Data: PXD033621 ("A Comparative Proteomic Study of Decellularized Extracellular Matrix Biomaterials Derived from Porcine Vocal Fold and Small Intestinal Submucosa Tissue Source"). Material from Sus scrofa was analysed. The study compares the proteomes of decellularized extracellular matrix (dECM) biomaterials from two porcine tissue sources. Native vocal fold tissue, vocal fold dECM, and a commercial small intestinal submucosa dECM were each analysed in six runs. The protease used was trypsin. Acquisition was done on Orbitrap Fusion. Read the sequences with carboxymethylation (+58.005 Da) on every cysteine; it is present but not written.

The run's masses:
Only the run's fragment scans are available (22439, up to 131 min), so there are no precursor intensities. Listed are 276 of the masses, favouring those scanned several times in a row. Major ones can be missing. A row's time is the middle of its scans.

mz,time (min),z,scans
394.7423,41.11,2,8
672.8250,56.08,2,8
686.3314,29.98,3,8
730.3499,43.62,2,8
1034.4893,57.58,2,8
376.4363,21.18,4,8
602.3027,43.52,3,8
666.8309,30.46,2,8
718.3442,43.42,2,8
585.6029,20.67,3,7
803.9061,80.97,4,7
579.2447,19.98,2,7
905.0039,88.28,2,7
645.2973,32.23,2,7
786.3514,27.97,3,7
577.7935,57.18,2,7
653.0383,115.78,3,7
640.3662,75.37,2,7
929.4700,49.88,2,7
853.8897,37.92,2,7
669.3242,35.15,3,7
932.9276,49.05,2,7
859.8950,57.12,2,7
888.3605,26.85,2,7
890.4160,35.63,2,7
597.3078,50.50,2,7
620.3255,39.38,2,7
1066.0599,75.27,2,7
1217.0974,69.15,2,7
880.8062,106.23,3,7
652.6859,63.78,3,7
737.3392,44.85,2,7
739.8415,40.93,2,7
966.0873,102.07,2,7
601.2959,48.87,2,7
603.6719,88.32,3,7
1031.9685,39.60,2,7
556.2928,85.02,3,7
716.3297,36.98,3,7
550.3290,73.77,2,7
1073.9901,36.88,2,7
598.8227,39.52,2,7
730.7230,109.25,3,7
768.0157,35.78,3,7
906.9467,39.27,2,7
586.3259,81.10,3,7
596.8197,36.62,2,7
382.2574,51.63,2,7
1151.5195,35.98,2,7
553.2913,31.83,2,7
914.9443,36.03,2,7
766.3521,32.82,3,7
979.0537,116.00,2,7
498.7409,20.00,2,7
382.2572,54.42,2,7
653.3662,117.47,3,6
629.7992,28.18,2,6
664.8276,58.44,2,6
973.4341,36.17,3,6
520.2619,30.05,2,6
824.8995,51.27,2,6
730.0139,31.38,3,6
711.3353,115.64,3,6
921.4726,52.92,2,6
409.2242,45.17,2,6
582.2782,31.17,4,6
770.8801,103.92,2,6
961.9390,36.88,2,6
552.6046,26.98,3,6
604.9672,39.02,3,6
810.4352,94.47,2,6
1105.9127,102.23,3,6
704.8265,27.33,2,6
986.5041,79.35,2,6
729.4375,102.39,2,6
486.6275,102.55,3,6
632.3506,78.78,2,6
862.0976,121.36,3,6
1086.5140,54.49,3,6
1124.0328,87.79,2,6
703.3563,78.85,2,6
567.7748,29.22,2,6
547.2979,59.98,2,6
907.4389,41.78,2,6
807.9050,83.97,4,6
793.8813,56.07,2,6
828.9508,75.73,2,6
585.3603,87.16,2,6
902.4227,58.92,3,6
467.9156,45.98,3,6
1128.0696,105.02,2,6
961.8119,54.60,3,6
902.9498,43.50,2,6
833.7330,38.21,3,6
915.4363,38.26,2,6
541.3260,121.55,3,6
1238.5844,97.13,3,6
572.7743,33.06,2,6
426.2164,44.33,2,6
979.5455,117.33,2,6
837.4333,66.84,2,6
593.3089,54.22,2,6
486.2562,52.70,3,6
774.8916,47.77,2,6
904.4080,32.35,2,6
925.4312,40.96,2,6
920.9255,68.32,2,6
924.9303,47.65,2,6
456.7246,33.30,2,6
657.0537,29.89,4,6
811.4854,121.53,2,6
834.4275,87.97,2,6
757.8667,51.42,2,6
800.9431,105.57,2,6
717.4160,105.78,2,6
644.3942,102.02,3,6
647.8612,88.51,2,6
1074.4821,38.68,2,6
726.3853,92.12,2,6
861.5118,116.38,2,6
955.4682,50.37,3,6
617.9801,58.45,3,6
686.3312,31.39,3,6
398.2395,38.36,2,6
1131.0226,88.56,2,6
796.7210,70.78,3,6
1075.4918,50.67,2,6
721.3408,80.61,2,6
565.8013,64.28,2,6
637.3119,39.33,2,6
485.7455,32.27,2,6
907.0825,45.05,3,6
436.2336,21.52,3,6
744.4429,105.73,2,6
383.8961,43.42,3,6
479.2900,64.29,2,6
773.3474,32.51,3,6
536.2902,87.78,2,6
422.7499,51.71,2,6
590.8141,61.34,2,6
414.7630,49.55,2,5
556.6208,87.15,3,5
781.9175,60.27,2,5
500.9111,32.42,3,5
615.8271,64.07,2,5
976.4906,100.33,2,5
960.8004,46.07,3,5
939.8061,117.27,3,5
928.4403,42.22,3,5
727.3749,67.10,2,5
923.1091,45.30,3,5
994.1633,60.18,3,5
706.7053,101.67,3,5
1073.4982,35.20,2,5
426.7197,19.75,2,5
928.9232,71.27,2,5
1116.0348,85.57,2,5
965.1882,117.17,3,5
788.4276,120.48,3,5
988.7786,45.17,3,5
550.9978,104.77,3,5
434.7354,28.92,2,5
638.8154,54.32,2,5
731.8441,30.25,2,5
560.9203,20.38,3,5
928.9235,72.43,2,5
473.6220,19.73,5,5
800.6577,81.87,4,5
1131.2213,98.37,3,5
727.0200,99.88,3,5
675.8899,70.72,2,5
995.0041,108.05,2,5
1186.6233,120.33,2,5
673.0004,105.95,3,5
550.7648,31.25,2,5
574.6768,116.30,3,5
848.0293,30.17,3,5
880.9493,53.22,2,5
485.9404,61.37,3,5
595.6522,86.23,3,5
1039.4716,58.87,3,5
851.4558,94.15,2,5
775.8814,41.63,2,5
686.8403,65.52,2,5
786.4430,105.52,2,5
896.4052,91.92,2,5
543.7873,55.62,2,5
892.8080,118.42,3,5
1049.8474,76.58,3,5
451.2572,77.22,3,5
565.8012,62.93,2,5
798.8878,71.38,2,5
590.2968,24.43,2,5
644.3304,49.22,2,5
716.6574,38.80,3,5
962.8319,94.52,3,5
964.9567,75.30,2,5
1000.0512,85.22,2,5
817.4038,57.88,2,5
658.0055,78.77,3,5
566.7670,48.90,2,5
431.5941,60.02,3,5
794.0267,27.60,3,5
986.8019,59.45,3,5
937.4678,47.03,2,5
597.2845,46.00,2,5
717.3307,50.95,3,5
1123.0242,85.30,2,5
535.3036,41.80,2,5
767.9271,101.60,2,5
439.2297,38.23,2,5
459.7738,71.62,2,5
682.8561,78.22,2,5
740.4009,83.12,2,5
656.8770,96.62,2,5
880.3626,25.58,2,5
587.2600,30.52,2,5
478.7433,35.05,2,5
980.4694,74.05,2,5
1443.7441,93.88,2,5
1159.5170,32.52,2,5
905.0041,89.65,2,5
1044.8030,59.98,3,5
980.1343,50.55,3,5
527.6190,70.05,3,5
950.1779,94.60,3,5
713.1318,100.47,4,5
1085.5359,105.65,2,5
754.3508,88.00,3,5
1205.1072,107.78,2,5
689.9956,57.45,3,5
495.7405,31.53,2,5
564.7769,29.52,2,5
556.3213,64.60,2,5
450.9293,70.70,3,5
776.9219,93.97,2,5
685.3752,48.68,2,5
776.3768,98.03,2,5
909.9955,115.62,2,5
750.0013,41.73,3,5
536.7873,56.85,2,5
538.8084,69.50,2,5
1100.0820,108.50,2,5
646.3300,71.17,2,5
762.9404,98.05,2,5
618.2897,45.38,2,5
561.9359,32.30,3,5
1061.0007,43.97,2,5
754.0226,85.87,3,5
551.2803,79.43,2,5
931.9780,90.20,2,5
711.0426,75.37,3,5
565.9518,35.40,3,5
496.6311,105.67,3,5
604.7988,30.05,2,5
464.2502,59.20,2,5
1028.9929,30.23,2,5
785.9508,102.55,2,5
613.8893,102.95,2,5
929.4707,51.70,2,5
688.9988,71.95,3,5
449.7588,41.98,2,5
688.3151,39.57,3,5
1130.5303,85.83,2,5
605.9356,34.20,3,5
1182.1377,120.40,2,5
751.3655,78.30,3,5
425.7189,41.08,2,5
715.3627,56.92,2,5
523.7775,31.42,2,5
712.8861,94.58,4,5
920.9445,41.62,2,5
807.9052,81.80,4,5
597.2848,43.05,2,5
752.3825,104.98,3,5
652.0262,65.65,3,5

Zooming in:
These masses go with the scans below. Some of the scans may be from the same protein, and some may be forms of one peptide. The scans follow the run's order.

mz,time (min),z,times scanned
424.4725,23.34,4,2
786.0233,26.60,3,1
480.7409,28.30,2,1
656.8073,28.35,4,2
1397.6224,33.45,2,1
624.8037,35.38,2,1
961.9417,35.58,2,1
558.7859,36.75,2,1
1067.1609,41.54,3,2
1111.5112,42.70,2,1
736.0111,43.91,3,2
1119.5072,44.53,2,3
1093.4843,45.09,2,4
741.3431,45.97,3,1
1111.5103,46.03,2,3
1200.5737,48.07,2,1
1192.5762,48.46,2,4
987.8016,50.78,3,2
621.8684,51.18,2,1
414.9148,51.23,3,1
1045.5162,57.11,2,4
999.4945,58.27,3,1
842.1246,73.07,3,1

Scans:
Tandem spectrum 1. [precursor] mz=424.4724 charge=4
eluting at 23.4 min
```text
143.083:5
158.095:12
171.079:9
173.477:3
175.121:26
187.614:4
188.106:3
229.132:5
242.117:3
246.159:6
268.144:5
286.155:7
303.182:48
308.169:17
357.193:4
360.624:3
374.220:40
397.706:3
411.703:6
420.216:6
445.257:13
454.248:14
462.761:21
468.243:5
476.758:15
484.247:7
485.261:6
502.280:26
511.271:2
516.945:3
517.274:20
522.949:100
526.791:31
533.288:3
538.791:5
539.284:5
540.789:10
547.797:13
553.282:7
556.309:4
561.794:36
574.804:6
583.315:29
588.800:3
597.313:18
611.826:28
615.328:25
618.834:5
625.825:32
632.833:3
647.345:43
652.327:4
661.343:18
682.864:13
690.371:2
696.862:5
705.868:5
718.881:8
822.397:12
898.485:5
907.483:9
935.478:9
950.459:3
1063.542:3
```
Annotation:
175.121: y1
246.159: y2
303.182: y3
374.220: y4
187.614: y4^2
445.257: y5
502.280: y6
615.328: y7
308.169: y7^2
898.485: y10
556.309: y12^2
485.261: y15^3
522.949: y16^3
242.117: b3
484.247: b10^2
540.789: b11^2
597.313: b12^2
625.825: b13^2
661.343: b14^2
696.862: b15^2
158.095: y1-NH3
229.132: y2-NH3
286.155: y3-NH3
357.193: y4-NH3
547.797: y12-NH3^2
690.371: y14-NH3^2
718.881: y15-NH3^2
950.459: b10-NH3
1063.542: b11-NH3
588.800: b12-NH3^2
143.083: internal AA
171.079: internal P[+15.9949]G
Best hit: GAP[+15.9949]GERGRP[+15.9949]GLP[+15.9949]GAAGAR
Estimated confidence: 70%
Source protein: Collagen type III alpha 1 chain (COL3A1, A0A8D2BLC3), if the peptide is right

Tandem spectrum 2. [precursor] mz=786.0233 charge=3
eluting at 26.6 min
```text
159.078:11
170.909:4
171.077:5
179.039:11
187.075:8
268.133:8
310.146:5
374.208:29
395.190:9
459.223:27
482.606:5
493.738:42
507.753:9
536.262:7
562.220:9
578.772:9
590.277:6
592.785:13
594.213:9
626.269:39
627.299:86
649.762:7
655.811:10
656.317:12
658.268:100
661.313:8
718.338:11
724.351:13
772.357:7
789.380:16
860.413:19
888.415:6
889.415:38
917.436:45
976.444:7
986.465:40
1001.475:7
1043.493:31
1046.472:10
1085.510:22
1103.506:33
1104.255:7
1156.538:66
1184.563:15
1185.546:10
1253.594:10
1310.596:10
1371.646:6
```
Annotation:
374.208: y4
889.415: y10
986.465: y11
493.738: y11^2
1043.493: y12
1156.538: y13
578.772: y13^2
1253.594: y14
627.299: y14^2
655.811: y15^2
1085.510: y25^2
187.075: b2
1046.472: b12
1103.506: b13
718.338: y17-NH3^2
159.078: a2
171.077: internal P[+15.9949]G
268.133: internal P[+15.9949]GP
590.277: internal P[+15.9949]GPQGH
656.317: y15^2+i
Best hit: GEP[+15.9949]GPQGHAGAAGPP[+15.9949]GPP[+15.9949]GSNGSP[+15.9949]GGK
Estimated confidence: 35%
Source protein: Collagen type III alpha 1 chain (COL3A1, A0A8D2BLC3), if the peptide is right

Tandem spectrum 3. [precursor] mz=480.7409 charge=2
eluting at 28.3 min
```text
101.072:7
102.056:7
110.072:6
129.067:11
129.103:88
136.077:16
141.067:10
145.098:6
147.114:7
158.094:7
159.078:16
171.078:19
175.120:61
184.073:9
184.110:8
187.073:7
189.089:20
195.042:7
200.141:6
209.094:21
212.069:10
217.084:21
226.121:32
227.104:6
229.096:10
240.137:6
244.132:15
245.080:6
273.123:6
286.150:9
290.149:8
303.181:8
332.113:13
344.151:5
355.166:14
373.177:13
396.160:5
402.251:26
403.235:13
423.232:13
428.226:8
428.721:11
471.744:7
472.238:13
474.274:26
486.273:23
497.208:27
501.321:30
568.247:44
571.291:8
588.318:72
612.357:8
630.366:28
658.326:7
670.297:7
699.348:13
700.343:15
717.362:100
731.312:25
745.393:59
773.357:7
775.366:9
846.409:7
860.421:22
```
Annotation:
175.120: y1
303.181: y2
588.318: y5
717.362: y6
244.132: b3
373.177: b4
158.094: y1-NH3
571.291: y5-NH3
699.348: y6-H2O
226.121: b3-H2O
355.166: b4-H2O
145.098: a2
471.744: p-H2O^2
101.072: Imm-Q
102.056: Imm-E
Best hit: TAAEVEGQR
Estimated confidence: 25%
Close rivals: TAAVEEGQR (prob. 25%)
Two adjacent residues could be the other way round.

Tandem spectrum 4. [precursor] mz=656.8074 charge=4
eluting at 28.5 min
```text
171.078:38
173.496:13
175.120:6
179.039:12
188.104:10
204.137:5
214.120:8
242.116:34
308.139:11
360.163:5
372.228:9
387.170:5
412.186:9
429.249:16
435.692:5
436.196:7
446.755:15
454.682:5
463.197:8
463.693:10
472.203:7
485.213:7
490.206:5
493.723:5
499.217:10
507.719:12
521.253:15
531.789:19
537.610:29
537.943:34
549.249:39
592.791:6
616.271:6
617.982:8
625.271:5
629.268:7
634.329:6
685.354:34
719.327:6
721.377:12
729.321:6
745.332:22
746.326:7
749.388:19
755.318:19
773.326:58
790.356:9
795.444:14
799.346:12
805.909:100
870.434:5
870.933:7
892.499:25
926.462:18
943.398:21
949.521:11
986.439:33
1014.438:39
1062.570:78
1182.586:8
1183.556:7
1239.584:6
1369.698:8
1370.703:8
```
Annotation:
204.137: y2
372.228: y4
429.249: y5
795.444: y9
892.499: y10
446.755: y10^2
949.521: y11
1062.570: y12
531.789: y12^2
1369.698: y15
685.354: y15^2
749.388: y17^2
805.909: y18^2
537.610: y18^3
926.462: y21^2
617.982: y21^3
629.268: b6
773.326: b8
387.170: b8^2
943.398: b10
472.203: b10^2
1014.438: b11
507.719: b11^2
1239.584: b28^2
755.318: b8-H2O
463.197: b10-H2O^2
463.693: b10-NH3^2
745.332: a8
986.439: a11
171.078: internal P[+15.9949]G
242.116: internal P[+15.9949]GA
308.139: internal P[+15.9949]GH
412.186: internal P[+15.9949]GAP[+15.9949]G
549.249: internal P[+15.9949]GAP[+15.9949]GH
537.943: y18^3+i
1370.703: y15+i
Best hit: GDRGENGSP[+15.9949]GAP[+15.9949]GAP[+15.9949]GHP[+15.9949]GPP[+15.9949]GPVGPAGK
Estimated confidence: 35%
Source protein: Collagen type III alpha 1 chain (COL3A1, A0A8D2BLC3), if the peptide is right

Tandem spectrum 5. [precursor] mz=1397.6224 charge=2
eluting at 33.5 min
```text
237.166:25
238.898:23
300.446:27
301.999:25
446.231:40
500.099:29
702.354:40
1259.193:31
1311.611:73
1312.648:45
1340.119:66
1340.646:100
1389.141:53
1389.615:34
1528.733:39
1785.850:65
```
Annotation:
446.231: y4
702.354: y7
1528.733: y16
1785.850: y19
1311.611: y29^2
1340.119: y30^2
1340.646: y14-H2O
1389.141: p-NH3^2
Best hit: DGPP[+15.9949]GPP[+15.9949]GSSGAP[+15.9949]GSP[+15.9949]GVSGP[+15.9949]KGDAGQP[+15.9949]GEK
Estimated confidence: 30%
Source protein: Collagen type III alpha 1 chain (COL3A1, A0A8D2BLC3), if the peptide is right

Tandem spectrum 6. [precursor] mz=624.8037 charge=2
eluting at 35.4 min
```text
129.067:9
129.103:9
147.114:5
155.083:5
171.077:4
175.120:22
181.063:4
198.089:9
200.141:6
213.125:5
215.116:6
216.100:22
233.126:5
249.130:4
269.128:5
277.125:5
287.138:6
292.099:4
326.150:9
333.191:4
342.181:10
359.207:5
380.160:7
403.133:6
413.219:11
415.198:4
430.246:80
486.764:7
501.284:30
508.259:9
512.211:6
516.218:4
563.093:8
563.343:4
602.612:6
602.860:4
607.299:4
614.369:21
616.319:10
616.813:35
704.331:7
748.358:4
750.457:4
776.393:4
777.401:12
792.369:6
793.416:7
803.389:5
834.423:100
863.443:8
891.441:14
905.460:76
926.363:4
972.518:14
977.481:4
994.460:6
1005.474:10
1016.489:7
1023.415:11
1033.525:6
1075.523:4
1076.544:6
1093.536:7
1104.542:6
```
Annotation:
175.120: y1
777.401: y7
834.423: y8
905.460: y9
1033.525: y11
129.067: b2
216.100: b3
287.138: b4
415.198: b6
1016.489: y11-NH3
508.259: y11-H2O^2
198.089: b3-H2O
269.128: b4-H2O
326.150: b5-H2O
Best hit: GASAGAGGTSLM[+15.9949]PR
Estimated confidence: 45%
Close rivals: GAASGAGGTSLM[+15.9949]PR (prob. 25%)
Two adjacent residues could be the other way round.

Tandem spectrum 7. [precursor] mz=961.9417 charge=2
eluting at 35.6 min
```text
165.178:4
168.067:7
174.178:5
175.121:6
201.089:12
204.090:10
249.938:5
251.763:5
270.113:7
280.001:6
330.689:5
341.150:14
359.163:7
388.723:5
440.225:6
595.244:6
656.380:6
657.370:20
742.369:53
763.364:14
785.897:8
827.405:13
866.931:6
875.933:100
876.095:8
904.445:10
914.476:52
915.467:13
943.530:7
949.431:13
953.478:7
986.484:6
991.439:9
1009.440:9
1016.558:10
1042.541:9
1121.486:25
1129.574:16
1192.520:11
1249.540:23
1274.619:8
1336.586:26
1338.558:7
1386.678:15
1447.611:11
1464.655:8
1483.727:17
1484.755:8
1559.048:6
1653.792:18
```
Annotation:
657.370: y7
914.476: y10
1042.541: y12
1129.574: y13
1386.678: y16
1483.727: y17
742.369: y17^2
1653.792: y19
827.405: y19^2
875.933: y20^2
904.445: y21^2
270.113: b3
1009.440: b12
866.931: y20-H2O^2
201.089: internal SP[+15.9949]
Best hit: DGPP[+15.9949]GPP[+15.9949]GSSGAP[+15.9949]GSP[+15.9949]GVSGPK
Estimated confidence: 35%
Source protein: Collagen type III alpha 1 chain (COL3A1, A0A8D2BLC3), if the peptide is right

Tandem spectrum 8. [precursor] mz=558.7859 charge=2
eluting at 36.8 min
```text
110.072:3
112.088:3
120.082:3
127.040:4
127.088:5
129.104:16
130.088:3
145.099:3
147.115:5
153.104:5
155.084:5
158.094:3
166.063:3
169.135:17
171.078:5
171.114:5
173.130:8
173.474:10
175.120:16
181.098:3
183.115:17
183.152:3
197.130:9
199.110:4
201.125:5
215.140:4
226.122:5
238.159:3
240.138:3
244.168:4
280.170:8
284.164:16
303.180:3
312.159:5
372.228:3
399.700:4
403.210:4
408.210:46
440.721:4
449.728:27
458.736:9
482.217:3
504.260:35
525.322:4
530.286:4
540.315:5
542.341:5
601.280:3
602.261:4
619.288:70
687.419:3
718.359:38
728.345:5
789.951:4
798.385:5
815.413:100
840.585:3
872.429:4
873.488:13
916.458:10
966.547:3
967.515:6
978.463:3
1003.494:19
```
Annotation:
175.120: y1
403.210: y3
504.260: y4
619.288: y5
718.359: y6
815.413: y7
408.210: y7^2
916.458: y8
458.736: y8^2
1003.494: y9
201.125: b2
158.094: y1-NH3
601.280: y5-H2O
602.261: y5-NH3
798.385: y7-NH3
399.700: y7-NH3^2
449.728: y8-H2O^2
183.115: b2-H2O
284.164: b3-H2O
173.130: a2
169.135: internal PV-CO
171.114: internal TP-CO
181.098: internal TP-H2O
197.130: internal PV
199.110: internal TP
312.159: internal PVD
112.088: Imm-R-NH3
Best hit: ISTPVDTNNR
Estimated confidence: 99%
Source protein: T-complex protein 1 subunit gamma (CCT3, A0A8D1CRG2)

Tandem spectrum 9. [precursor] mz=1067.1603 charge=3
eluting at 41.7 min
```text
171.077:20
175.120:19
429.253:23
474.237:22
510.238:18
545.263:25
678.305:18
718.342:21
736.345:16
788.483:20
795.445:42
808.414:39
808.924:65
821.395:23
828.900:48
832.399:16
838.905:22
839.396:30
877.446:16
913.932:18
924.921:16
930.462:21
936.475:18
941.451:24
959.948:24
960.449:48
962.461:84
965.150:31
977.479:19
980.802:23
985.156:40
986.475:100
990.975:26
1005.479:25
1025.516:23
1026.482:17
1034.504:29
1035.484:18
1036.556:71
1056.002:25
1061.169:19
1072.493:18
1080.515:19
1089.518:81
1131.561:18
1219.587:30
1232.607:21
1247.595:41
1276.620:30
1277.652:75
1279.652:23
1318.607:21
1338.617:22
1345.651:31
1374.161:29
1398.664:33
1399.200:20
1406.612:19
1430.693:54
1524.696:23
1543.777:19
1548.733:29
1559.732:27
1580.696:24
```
Annotation:
175.120: y1
474.237: y4
678.305: y6
1089.518: y10
545.263: y10^2
1247.595: y12
1318.607: y13
1559.732: y16
828.900: y17^2
913.932: y19^2
962.461: y20^2
990.975: y21^2
1026.482: y22^2
1232.607: y27^2
1345.651: y29^2
1374.161: y30^2
1430.693: y31^2
510.238: b7
736.345: b9
1035.484: b13
1219.587: b15
1276.620: b16
941.451: b23^2
1005.479: b25^2
1056.002: b26^2
1025.516: y10-CH4SO
1072.493: y10-NH3
930.462: y20-CH4SO^2
960.449: b12-H2O
1061.169: p-H2O^3
Best hit: GGAGPP[+15.9949]GPEGGKGP[+15.9949]AGPP[+15.9949]GPP[+15.9949]GAAGTP[+15.9949]GLQGM[+15.9949]P[+15.9949]GER
Estimated confidence: 35%
Source protein: Collagen type III alpha 1 chain (COL3A1, A0A8D2BLC3), if the peptide is right

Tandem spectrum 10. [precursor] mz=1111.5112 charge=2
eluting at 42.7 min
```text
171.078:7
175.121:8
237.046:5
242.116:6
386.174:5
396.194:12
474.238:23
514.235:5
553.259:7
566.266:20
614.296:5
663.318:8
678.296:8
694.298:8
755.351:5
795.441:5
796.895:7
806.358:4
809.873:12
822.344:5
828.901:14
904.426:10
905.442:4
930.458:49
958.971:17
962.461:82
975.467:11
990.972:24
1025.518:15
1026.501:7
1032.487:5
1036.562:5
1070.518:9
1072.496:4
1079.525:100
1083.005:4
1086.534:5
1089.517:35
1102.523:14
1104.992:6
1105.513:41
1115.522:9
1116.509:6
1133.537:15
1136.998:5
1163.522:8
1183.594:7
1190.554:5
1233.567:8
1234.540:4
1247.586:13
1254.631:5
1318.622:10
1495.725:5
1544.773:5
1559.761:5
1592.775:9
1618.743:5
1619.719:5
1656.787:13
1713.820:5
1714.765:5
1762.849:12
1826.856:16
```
Annotation:
175.121: y1
474.238: y4
678.296: y6
806.358: y7
1089.517: y10
1190.554: y11
1247.586: y12
1318.622: y13
1656.787: y17
828.901: y17^2
1713.820: y18
1826.856: y19
962.461: y20^2
990.972: y21^2
1026.501: y22^2
1083.005: y23^2
171.078: b2
242.116: b3
396.194: b5
566.266: b7
663.318: b8
904.426: b11
975.467: b12
1032.487: b13
1133.537: b14
614.296: y6-CH4SO
1025.518: y10-CH4SO
1072.496: y10-NH3
1183.594: y12-CH4SO
1254.631: y13-CH4SO
1495.725: y16-CH4SO
796.895: y17-CH4SO^2
1762.849: y19-CH4SO
930.458: y20-CH4SO^2
958.971: y21-CH4SO^2
1115.522: b14-H2O
1079.525: p-CH4SO^2
1102.523: p-H2O^2
Best hit: GP[+15.9949]AGPP[+15.9949]GPP[+15.9949]GAAGTP[+15.9949]GLQGM[+15.9949]P[+15.9949]GER
Estimated confidence: 70%
Source protein: Collagen type III alpha 1 chain (COL3A1, A0A8D2BLC3), if the peptide is right

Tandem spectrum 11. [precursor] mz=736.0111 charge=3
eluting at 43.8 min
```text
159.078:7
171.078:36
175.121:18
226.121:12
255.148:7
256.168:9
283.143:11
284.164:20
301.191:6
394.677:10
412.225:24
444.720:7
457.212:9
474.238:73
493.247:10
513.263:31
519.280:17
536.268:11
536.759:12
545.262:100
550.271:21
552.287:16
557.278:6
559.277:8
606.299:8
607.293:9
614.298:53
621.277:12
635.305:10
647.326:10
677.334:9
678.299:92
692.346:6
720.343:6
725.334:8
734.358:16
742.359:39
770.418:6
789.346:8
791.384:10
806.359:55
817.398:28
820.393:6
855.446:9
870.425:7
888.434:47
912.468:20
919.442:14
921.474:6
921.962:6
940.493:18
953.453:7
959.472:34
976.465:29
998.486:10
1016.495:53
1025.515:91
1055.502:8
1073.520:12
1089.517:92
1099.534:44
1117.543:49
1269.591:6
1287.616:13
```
Annotation:
175.121: y1
474.238: y4
621.277: y5
678.299: y6
806.359: y7
919.442: y8
976.465: y9
1089.517: y10
545.262: y10^2
226.121: b3
283.143: b4
493.247: b6
550.271: b7
647.326: b8
817.398: b10
888.434: b11
959.472: b12
1016.495: b13
1117.543: b14
1287.616: b16
457.212: y4-NH3
557.278: y5-CH4SO
614.298: y6-CH4SO
394.677: y7-H2O^2
855.446: y8-CH4SO
912.468: y9-CH4SO
1025.515: y10-CH4SO
513.263: y10-CH4SO^2
953.453: y20-H2O^2
742.359: b9-H2O
870.425: b11-H2O
998.486: b13-H2O
1099.534: b14-H2O
255.148: a4
159.078: internal GT
171.078: internal P[+15.9949]G
284.164: internal P[+15.9949]GL
412.225: internal P[+15.9949]GLQ
Best hit: GPAGPP[+15.9949]GPP[+15.9949]GAAGTP[+15.9949]GLQGM[+15.9949]P[+15.9949]GER
Estimated confidence: 65%
Source protein: Collagen type III alpha 1 chain (COL3A1, A0A8D2BLC3), if the peptide is right

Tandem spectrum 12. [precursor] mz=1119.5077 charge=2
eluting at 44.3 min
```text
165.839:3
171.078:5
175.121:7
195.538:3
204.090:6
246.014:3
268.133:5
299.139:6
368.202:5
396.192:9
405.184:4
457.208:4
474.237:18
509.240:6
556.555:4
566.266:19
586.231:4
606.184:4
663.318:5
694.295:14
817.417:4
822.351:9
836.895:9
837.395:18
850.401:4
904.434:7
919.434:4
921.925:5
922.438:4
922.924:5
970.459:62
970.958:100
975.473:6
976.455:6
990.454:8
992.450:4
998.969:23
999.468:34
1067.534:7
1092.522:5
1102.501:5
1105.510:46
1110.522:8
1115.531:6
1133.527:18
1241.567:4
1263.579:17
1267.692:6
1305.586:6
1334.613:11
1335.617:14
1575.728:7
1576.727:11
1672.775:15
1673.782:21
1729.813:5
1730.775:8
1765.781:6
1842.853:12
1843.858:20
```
Annotation: none made
Best hit: none found

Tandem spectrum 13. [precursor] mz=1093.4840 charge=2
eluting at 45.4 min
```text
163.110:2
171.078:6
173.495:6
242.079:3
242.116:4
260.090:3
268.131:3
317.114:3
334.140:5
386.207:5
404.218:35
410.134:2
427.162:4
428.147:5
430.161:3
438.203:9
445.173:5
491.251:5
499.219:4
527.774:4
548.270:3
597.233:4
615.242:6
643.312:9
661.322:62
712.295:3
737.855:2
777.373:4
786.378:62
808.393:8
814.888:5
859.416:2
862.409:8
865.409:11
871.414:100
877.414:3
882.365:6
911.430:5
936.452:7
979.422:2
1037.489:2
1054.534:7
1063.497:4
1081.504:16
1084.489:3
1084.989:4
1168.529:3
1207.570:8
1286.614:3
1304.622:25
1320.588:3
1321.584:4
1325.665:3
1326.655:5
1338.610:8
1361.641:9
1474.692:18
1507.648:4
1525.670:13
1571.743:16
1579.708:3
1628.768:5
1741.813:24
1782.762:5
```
Annotation: none made
Best hit: unassigned

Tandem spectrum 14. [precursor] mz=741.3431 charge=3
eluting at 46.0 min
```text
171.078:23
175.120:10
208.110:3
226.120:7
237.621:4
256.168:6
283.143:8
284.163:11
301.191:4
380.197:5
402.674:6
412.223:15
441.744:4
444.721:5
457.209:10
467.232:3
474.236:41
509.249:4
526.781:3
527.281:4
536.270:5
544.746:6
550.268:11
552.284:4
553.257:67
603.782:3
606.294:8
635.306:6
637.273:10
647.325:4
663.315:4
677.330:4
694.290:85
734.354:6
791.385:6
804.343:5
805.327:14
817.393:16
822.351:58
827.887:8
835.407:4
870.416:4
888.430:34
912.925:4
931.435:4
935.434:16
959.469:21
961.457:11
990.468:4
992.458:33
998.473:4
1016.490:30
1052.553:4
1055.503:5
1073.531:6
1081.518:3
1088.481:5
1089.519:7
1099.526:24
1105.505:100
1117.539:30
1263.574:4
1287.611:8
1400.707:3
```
Annotation: none made
Best hit: not identified

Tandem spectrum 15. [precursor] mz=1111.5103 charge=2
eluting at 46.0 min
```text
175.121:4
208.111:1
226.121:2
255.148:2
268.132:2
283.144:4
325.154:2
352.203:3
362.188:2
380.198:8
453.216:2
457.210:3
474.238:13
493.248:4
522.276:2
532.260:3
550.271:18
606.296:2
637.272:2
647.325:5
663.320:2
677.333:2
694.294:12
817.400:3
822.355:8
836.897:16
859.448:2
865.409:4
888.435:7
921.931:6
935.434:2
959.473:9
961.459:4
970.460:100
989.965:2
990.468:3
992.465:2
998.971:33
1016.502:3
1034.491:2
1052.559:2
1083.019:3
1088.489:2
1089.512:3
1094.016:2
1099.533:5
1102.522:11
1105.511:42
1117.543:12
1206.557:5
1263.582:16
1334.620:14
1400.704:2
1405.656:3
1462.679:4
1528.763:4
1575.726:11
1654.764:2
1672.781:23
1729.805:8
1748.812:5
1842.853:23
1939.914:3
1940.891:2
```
Annotation: none made
Best hit: unidentified

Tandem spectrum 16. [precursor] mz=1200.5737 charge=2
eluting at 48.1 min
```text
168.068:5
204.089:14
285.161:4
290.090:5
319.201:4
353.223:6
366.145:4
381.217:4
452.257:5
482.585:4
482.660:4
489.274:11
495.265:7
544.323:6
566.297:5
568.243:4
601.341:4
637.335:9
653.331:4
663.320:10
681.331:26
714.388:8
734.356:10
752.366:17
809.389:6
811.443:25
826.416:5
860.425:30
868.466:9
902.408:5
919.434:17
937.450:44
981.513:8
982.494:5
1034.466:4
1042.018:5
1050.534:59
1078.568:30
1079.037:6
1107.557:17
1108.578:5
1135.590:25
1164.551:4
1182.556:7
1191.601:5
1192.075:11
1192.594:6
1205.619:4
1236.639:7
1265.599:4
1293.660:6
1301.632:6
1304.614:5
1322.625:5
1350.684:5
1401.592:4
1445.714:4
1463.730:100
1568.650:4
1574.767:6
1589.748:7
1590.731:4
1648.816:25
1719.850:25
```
Annotation:
544.323: y5
601.341: y6
714.388: y7
811.443: y8
868.466: y9
981.513: y10
1078.568: y11
1135.590: y12
1236.639: y13
1293.660: y14
1350.684: y15
1463.730: y16
1648.816: y18
1719.850: y19
860.425: y19^2
1050.534: y23^2
1079.037: y24^2
1107.557: y25^2
568.243: b7
681.331: b8
752.366: b9
809.389: b10
937.450: b11
1164.551: b14
1265.599: b15
1322.625: b16
1589.748: b19
1445.714: y16-H2O
1574.767: y17-NH3
1042.018: y23-NH3^2
663.320: b8-H2O
734.356: b9-H2O
919.434: b11-H2O
1304.614: b16-H2O
653.331: a8
1192.075: p-NH3^2
285.161: internal QGV
381.217: internal PP[+15.9949]GI
452.257: internal PP[+15.9949]GIA
Best hit: GEGGPP[+15.9949]GIAGQP[+15.9949]GGTGPP[+15.9949]GPP[+15.9949]GP[+15.9949]QGVK
Estimated confidence: 70%
Source protein: Collagen type III alpha 1 chain (COL3A1, A0A8D2BLC3), if the peptide is right

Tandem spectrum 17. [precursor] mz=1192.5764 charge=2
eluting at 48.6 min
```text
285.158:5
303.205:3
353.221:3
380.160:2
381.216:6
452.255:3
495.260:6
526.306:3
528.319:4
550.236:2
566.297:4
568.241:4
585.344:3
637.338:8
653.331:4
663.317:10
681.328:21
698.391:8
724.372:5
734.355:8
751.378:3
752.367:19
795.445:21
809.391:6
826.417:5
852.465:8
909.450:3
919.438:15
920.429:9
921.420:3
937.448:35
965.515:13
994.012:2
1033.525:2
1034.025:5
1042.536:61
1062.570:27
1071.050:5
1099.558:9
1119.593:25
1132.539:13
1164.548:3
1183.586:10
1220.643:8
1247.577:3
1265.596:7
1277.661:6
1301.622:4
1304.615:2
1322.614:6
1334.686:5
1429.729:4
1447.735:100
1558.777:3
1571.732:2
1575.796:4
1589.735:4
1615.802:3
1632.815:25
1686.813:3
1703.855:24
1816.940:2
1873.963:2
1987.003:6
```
Annotation:
303.205: y3
528.319: y5
585.344: y6
698.391: y7
795.445: y8
852.465: y9
965.515: y10
1062.570: y11
1119.593: y12
1220.643: y13
1277.661: y14
1334.686: y15
1447.735: y16
724.372: y16^2
1575.796: y17
1632.815: y18
1703.855: y19
1816.940: y20
1873.963: y21
1987.003: y22
994.012: y22^2
1042.536: y23^2
1071.050: y24^2
1099.558: y25^2
568.241: b7
681.328: b8
752.367: b9
809.391: b10
937.448: b11
1164.548: b14
1265.596: b15
1322.614: b16
1589.735: b19
1429.729: y16-H2O
1558.777: y17-NH3
1615.802: y18-NH3
1686.813: y19-NH3
1033.525: y23-H2O^2
1034.025: y23-NH3^2
380.160: b5-H2O
550.236: b7-H2O
663.317: b8-H2O
734.355: b9-H2O
919.438: b11-H2O
920.429: b11-NH3
1247.577: b15-H2O
1571.732: b19-H2O
653.331: a8
909.450: a11
1183.586: p-H2O^2
285.158: internal QGV
381.216: internal PP[+15.9949]GI
452.255: internal PP[+15.9949]GIA
Best hit: GEGGPP[+15.9949]GIAGQP[+15.9949]GGTGPP[+15.9949]GPP[+15.9949]GPQGVK
Estimated confidence: 90%
Source protein: Collagen type III alpha 1 chain (COL3A1, A0A8D2BLC3)

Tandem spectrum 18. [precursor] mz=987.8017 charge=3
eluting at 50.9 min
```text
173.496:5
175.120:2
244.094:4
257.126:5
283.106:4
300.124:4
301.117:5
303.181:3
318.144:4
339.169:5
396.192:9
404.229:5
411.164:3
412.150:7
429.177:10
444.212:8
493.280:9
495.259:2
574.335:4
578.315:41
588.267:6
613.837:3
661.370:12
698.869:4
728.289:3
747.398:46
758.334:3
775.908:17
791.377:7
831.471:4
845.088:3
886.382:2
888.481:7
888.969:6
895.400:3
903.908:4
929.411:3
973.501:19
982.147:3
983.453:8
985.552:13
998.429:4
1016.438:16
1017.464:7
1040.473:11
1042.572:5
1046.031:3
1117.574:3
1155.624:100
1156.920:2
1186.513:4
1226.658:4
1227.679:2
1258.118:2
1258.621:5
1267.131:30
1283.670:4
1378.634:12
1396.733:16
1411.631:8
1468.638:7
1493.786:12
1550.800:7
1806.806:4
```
Annotation:
175.120: y1
303.181: y3
404.229: y4
574.335: y6
661.370: y7
831.471: y9
985.552: y11
493.280: y11^2
1042.572: y12
1155.624: y13
578.315: y13^2
1226.658: y14
613.837: y14^2
1283.670: y15
1396.733: y16
698.869: y16^2
1493.786: y17
747.398: y17^2
1550.800: y18
775.908: y18^2
1117.574: y25^2
1267.131: y28^2
244.094: b3
301.117: b4
429.177: b5
728.289: b8
1411.631: b15
1468.638: b16
1806.806: b20
903.908: b20^2
1258.118: y28-H2O^2
1258.621: y28-NH3^2
283.106: b4-H2O
411.164: b5-H2O
412.150: b5-NH3
895.400: b10-H2O
982.147: p-NH3^3
257.126: internal AGQ
300.124: internal P[+15.9949]GE
339.169: internal PP[+15.9949]GA
396.192: internal P[+15.9949]QGP
495.259: internal P[+15.9949]GPGGI
Best hit: GDAGQP[+15.9949]GEKGSP[+15.9949]GP[+15.9949]QGPP[+15.9949]GAP[+15.9949]GPGGISGITGAR
Estimated confidence: 70%
Source protein: Collagen type III alpha 1 chain (COL3A1, A0A8D2BLC3), if the peptide is right

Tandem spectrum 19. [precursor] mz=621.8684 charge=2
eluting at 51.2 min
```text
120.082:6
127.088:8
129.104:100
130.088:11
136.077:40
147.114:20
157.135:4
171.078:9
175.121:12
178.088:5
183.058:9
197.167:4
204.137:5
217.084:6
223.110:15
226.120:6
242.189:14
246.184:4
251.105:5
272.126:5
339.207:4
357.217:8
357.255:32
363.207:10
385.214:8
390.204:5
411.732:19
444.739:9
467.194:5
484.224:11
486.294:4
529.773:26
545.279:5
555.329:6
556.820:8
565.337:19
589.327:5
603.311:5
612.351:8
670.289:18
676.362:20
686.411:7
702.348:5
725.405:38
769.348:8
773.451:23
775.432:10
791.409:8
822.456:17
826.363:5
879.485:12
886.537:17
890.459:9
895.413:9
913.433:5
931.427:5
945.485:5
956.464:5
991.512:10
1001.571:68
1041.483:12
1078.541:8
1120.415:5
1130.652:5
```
Annotation:
147.114: y1
357.255: y3
486.294: y4
686.411: y6
773.451: y7
886.537: y8
1001.571: y9
565.337: y10^2
242.189: b2
357.217: b3
129.104: y1-H2O
130.088: y1-NH3
556.820: y10-NH3^2
339.207: b3-H2O
Best hit: IKDLSTVEPLK
Estimated confidence: 99%
Source protein: Acidic leucine-rich nuclear phosphoprotein 32 family member (A0A8D1T3A8)
Probably mixed in: YSTDVSVDEVK, 2+, precursor 621.30. Ions: y2 246.184, b2 251.105, y5 589.327, y6 676.362, y7 775.432, y8 890.459, y9 991.512, y10 1078.541

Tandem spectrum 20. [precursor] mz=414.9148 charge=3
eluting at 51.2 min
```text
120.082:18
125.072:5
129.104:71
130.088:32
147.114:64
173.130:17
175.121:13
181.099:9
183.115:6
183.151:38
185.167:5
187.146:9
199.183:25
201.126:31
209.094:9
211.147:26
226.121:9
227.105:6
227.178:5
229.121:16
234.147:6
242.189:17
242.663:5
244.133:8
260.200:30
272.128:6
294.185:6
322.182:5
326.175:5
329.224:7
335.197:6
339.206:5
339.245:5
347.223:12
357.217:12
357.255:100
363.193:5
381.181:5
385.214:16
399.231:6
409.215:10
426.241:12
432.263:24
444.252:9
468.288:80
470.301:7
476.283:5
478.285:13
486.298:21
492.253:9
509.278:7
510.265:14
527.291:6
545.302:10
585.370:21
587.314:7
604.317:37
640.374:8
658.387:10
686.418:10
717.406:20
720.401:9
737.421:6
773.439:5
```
The same neutral mass as scan 19, at another charge and at about the same time. The peaks in common include scan 19's b2, b3, y1, y3, y4 and y6.
Annotation:
147.114: y1
260.200: y2
357.255: y3
486.298: y4
585.370: y5
686.418: y6
242.189: b2
357.217: b3
470.301: b4
658.387: b6
129.104: y1-H2O
130.088: y1-NH3
339.245: y3-H2O
468.288: y4-H2O
335.197: y6-NH3^2
339.206: b3-H2O
640.374: b6-H2O
329.224: a3
173.130: internal LS-CO
183.115: internal LS-H2O
183.151: internal PL-CO
201.126: internal LS
209.094: internal EP-H2O
211.147: internal PL
227.105: internal EP
229.121: internal DL
244.133: internal KD
326.175: internal VEP
444.252: internal KDLS
Best hit: IKDLSTVEPLK
Estimated confidence: 99%
Source protein: Acidic leucine-rich nuclear phosphoprotein 32 family member (A0A8D1T3A8)

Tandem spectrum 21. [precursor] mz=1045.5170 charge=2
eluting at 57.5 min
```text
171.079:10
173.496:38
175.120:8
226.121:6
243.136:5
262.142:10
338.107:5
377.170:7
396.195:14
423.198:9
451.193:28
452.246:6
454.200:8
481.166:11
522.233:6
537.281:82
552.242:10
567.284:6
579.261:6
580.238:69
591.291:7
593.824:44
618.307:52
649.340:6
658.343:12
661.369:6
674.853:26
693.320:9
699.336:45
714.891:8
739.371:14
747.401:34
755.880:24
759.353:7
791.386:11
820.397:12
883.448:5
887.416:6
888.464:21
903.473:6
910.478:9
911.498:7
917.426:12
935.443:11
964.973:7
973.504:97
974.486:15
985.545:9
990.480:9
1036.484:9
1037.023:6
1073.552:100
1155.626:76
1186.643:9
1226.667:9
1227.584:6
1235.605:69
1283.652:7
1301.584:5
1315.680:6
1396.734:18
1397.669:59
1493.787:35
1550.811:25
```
Annotation:
175.120: y1
661.369: y7
985.545: y11
1155.626: y13
1226.667: y14
1396.734: y16
1493.787: y17
747.401: y17^2
1550.811: y18
888.464: y20^2
973.504: y22^2
935.443: b11
964.973: y22-NH3^2
522.233: b6-H2O
579.261: b7-H2O
580.238: b7-NH3
917.426: b11-H2O
1037.023: p-NH3^2
396.195: internal P[+15.9949]GPQ
Best hit: GSP[+15.9949]GPQGPP[+15.9949]GAP[+15.9949]GPGGISGITGAR
Estimated confidence: 35%
Close rivals: GSP[+15.9949]GPQGPP[+15.9949]GAPGP[+15.9949]GGISGITGAR (prob. 5%)
These differ only in where the modification sits.
Source protein: Collagen type III alpha 1 chain (COL3A1, A0A8D2BLC3), if the peptide is right

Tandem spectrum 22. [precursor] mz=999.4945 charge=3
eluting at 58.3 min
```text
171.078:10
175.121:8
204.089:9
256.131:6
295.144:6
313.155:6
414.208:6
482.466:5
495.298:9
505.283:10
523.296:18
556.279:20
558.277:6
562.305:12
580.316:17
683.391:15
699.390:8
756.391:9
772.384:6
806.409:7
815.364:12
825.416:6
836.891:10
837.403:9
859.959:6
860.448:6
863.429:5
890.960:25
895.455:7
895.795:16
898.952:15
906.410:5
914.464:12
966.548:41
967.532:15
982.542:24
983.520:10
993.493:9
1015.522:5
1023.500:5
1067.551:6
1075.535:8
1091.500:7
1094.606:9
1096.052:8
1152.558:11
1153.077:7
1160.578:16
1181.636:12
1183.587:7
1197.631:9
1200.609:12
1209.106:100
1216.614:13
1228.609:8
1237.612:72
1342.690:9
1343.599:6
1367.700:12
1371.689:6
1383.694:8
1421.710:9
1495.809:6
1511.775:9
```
Annotation:
175.121: y1
683.391: y7
966.548: y10
1094.606: y12
1181.636: y13
1367.700: y15
1495.809: y16
890.960: y19^2
1067.551: y23^2
1096.052: y24^2
1152.558: y25^2
1209.106: y26^2
1237.612: y27^2
1342.690: y29^2
914.464: y30^3
1421.710: y31^2
256.131: b3
313.155: b4
523.296: b6
580.316: b7
806.409: b9
863.429: b10
1216.614: b14
825.416: y18-H2O^2
1200.609: y26-NH3^2
1228.609: y27-H2O^2
295.144: b4-H2O
505.283: b6-H2O
562.305: b7-H2O
495.298: a6
993.493: p-H2O^3
171.078: internal GP[+15.9949]
Best hit: GPTGPIGP[+15.9949]P[+15.9949]GPAGQP[+15.9949]GDKGESGAP[+15.9949]GLP[+15.9949]GIAGPR
Estimated confidence: 35%
Close rivals: GPTGPIGPP[+15.9949]GP[+15.9949]AGQP[+15.9949]GDKGESGAP[+15.9949]GLP[+15.9949]GIAGPR (prob. 15%)
These differ only in where the modification sits.
Source protein: Collagen type III alpha 1 chain (COL3A1, A0A8D2BLC3), if the peptide is right

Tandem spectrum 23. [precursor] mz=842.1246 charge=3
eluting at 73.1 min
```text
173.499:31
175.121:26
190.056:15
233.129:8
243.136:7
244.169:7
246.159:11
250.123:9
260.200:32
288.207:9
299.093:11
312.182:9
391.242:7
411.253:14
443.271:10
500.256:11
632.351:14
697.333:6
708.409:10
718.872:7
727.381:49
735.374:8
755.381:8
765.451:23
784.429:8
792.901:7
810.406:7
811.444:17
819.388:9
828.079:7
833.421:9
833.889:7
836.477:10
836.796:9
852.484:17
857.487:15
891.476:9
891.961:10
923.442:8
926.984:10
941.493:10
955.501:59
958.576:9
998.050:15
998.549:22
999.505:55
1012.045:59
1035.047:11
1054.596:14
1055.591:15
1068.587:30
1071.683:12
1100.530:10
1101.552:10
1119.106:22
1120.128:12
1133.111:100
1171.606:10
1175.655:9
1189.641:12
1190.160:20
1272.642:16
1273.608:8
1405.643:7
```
Annotation:
260.200: y2
958.576: y10
857.487: y16^2
811.444: b7
727.381: b12^2
891.476: b16^2
926.984: b17^2
955.501: b18^2
1012.045: b19^2
1068.587: b20^2
1133.111: b21^2
1189.641: b22^2
718.872: b12-NH3^2
Best hit: IVSRPEELREEDIGTGAGLLEIK
Estimated confidence: 90%
Source protein: T-complex protein 1 subunit gamma (CCT3, A0A8D1CRG2)

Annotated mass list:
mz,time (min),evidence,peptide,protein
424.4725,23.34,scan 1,GAP[+15.9949]GERGRP[+15.9949]GLP[+15.9949]GAAGAR (uncertain),"COL3A1, if the peptide is right"
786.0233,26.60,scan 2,GEP[+15.9949]GPQGHAGAAGPP[+15.9949]GPP[+15.9949]GSNGSP[+15.9949]GGK (only a guess),"COL3A1, if the peptide is right"
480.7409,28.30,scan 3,TAAEVEGQR (only a guess),-
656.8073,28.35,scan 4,GDRGENGSP[+15.9949]GAP[+15.9949]GAP[+15.9949]GHP[+15.9949]GPP[+15.9949]GPVGPAGK (only a guess),"COL3A1, if the peptide is right"
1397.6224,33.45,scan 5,DGPP[+15.9949]GPP[+15.9949]GSSGAP[+15.9949]GSP[+15.9949]GVSGP[+15.9949]KGDAGQP[+15.9949]GEK (only a guess),"COL3A1, if the peptide is right"
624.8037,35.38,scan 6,GASAGAGGTSLM[+15.9949]PR (only a guess),-
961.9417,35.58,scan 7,DGPP[+15.9949]GPP[+15.9949]GSSGAP[+15.9949]GSP[+15.9949]GVSGPK (only a guess),"COL3A1, if the peptide is right"
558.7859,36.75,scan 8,ISTPVDTNNR,CCT3
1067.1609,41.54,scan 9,GGAGPP[+15.9949]GPEGGKGP[+15.9949]AGPP[+15.9949]GPP[+15.9949]GAAGTP[+15.9949]GLQGM[+15.9949]P[+15.9949]GER (only a guess),"COL3A1, if the peptide is right"
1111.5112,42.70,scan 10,GP[+15.9949]AGPP[+15.9949]GPP[+15.9949]GAAGTP[+15.9949]GLQGM[+15.9949]P[+15.9949]GER (uncertain),"COL3A1, if the peptide is right"
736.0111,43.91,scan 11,GPAGPP[+15.9949]GPP[+15.9949]GAAGTP[+15.9949]GLQGM[+15.9949]P[+15.9949]GER (uncertain),"COL3A1, if the peptide is right"
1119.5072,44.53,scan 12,unlabelled,-
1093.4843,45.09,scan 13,unlabelled,-
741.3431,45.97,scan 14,unlabelled,-
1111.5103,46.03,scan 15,unlabelled,-
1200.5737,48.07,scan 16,GEGGPP[+15.9949]GIAGQP[+15.9949]GGTGPP[+15.9949]GPP[+15.9949]GP[+15.9949]QGVK (uncertain),"COL3A1, if the peptide is right"
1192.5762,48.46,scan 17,GEGGPP[+15.9949]GIAGQP[+15.9949]GGTGPP[+15.9949]GPP[+15.9949]GPQGVK,COL3A1
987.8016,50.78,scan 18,GDAGQP[+15.9949]GEKGSP[+15.9949]GP[+15.9949]QGPP[+15.9949]GAP[+15.9949]GPGGISGITGAR (uncertain),"COL3A1, if the peptide is right"
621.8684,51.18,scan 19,IKDLSTVEPLK,Acidic leucine-rich nuclear phosphoprotein 32 family member (A0A8D1T3A8)
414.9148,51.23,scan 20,IKDLSTVEPLK,Acidic leucine-rich nuclear phosphoprotein 32 family member (A0A8D1T3A8)
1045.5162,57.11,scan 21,GSP[+15.9949]GPQGPP[+15.9949]GAP[+15.9949]GPGGISGITGAR (only a guess),"COL3A1, if the peptide is right"
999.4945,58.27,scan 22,GPTGPIGP[+15.9949]P[+15.9949]GPAGQP[+15.9949]GDKGESGAP[+15.9949]GLP[+15.9949]GIAGPR (only a guess),"COL3A1, if the peptide is right"
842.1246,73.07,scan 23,IVSRPEELREEDIGTGAGLLEIK,CCT3

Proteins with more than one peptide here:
- Scans 8 and 23: 2 peptides of T-complex protein 1 subunit gamma (CCT3, A0A8D1CRG2). These scans cover residues 181-190 and 372-394 of its 586 residues.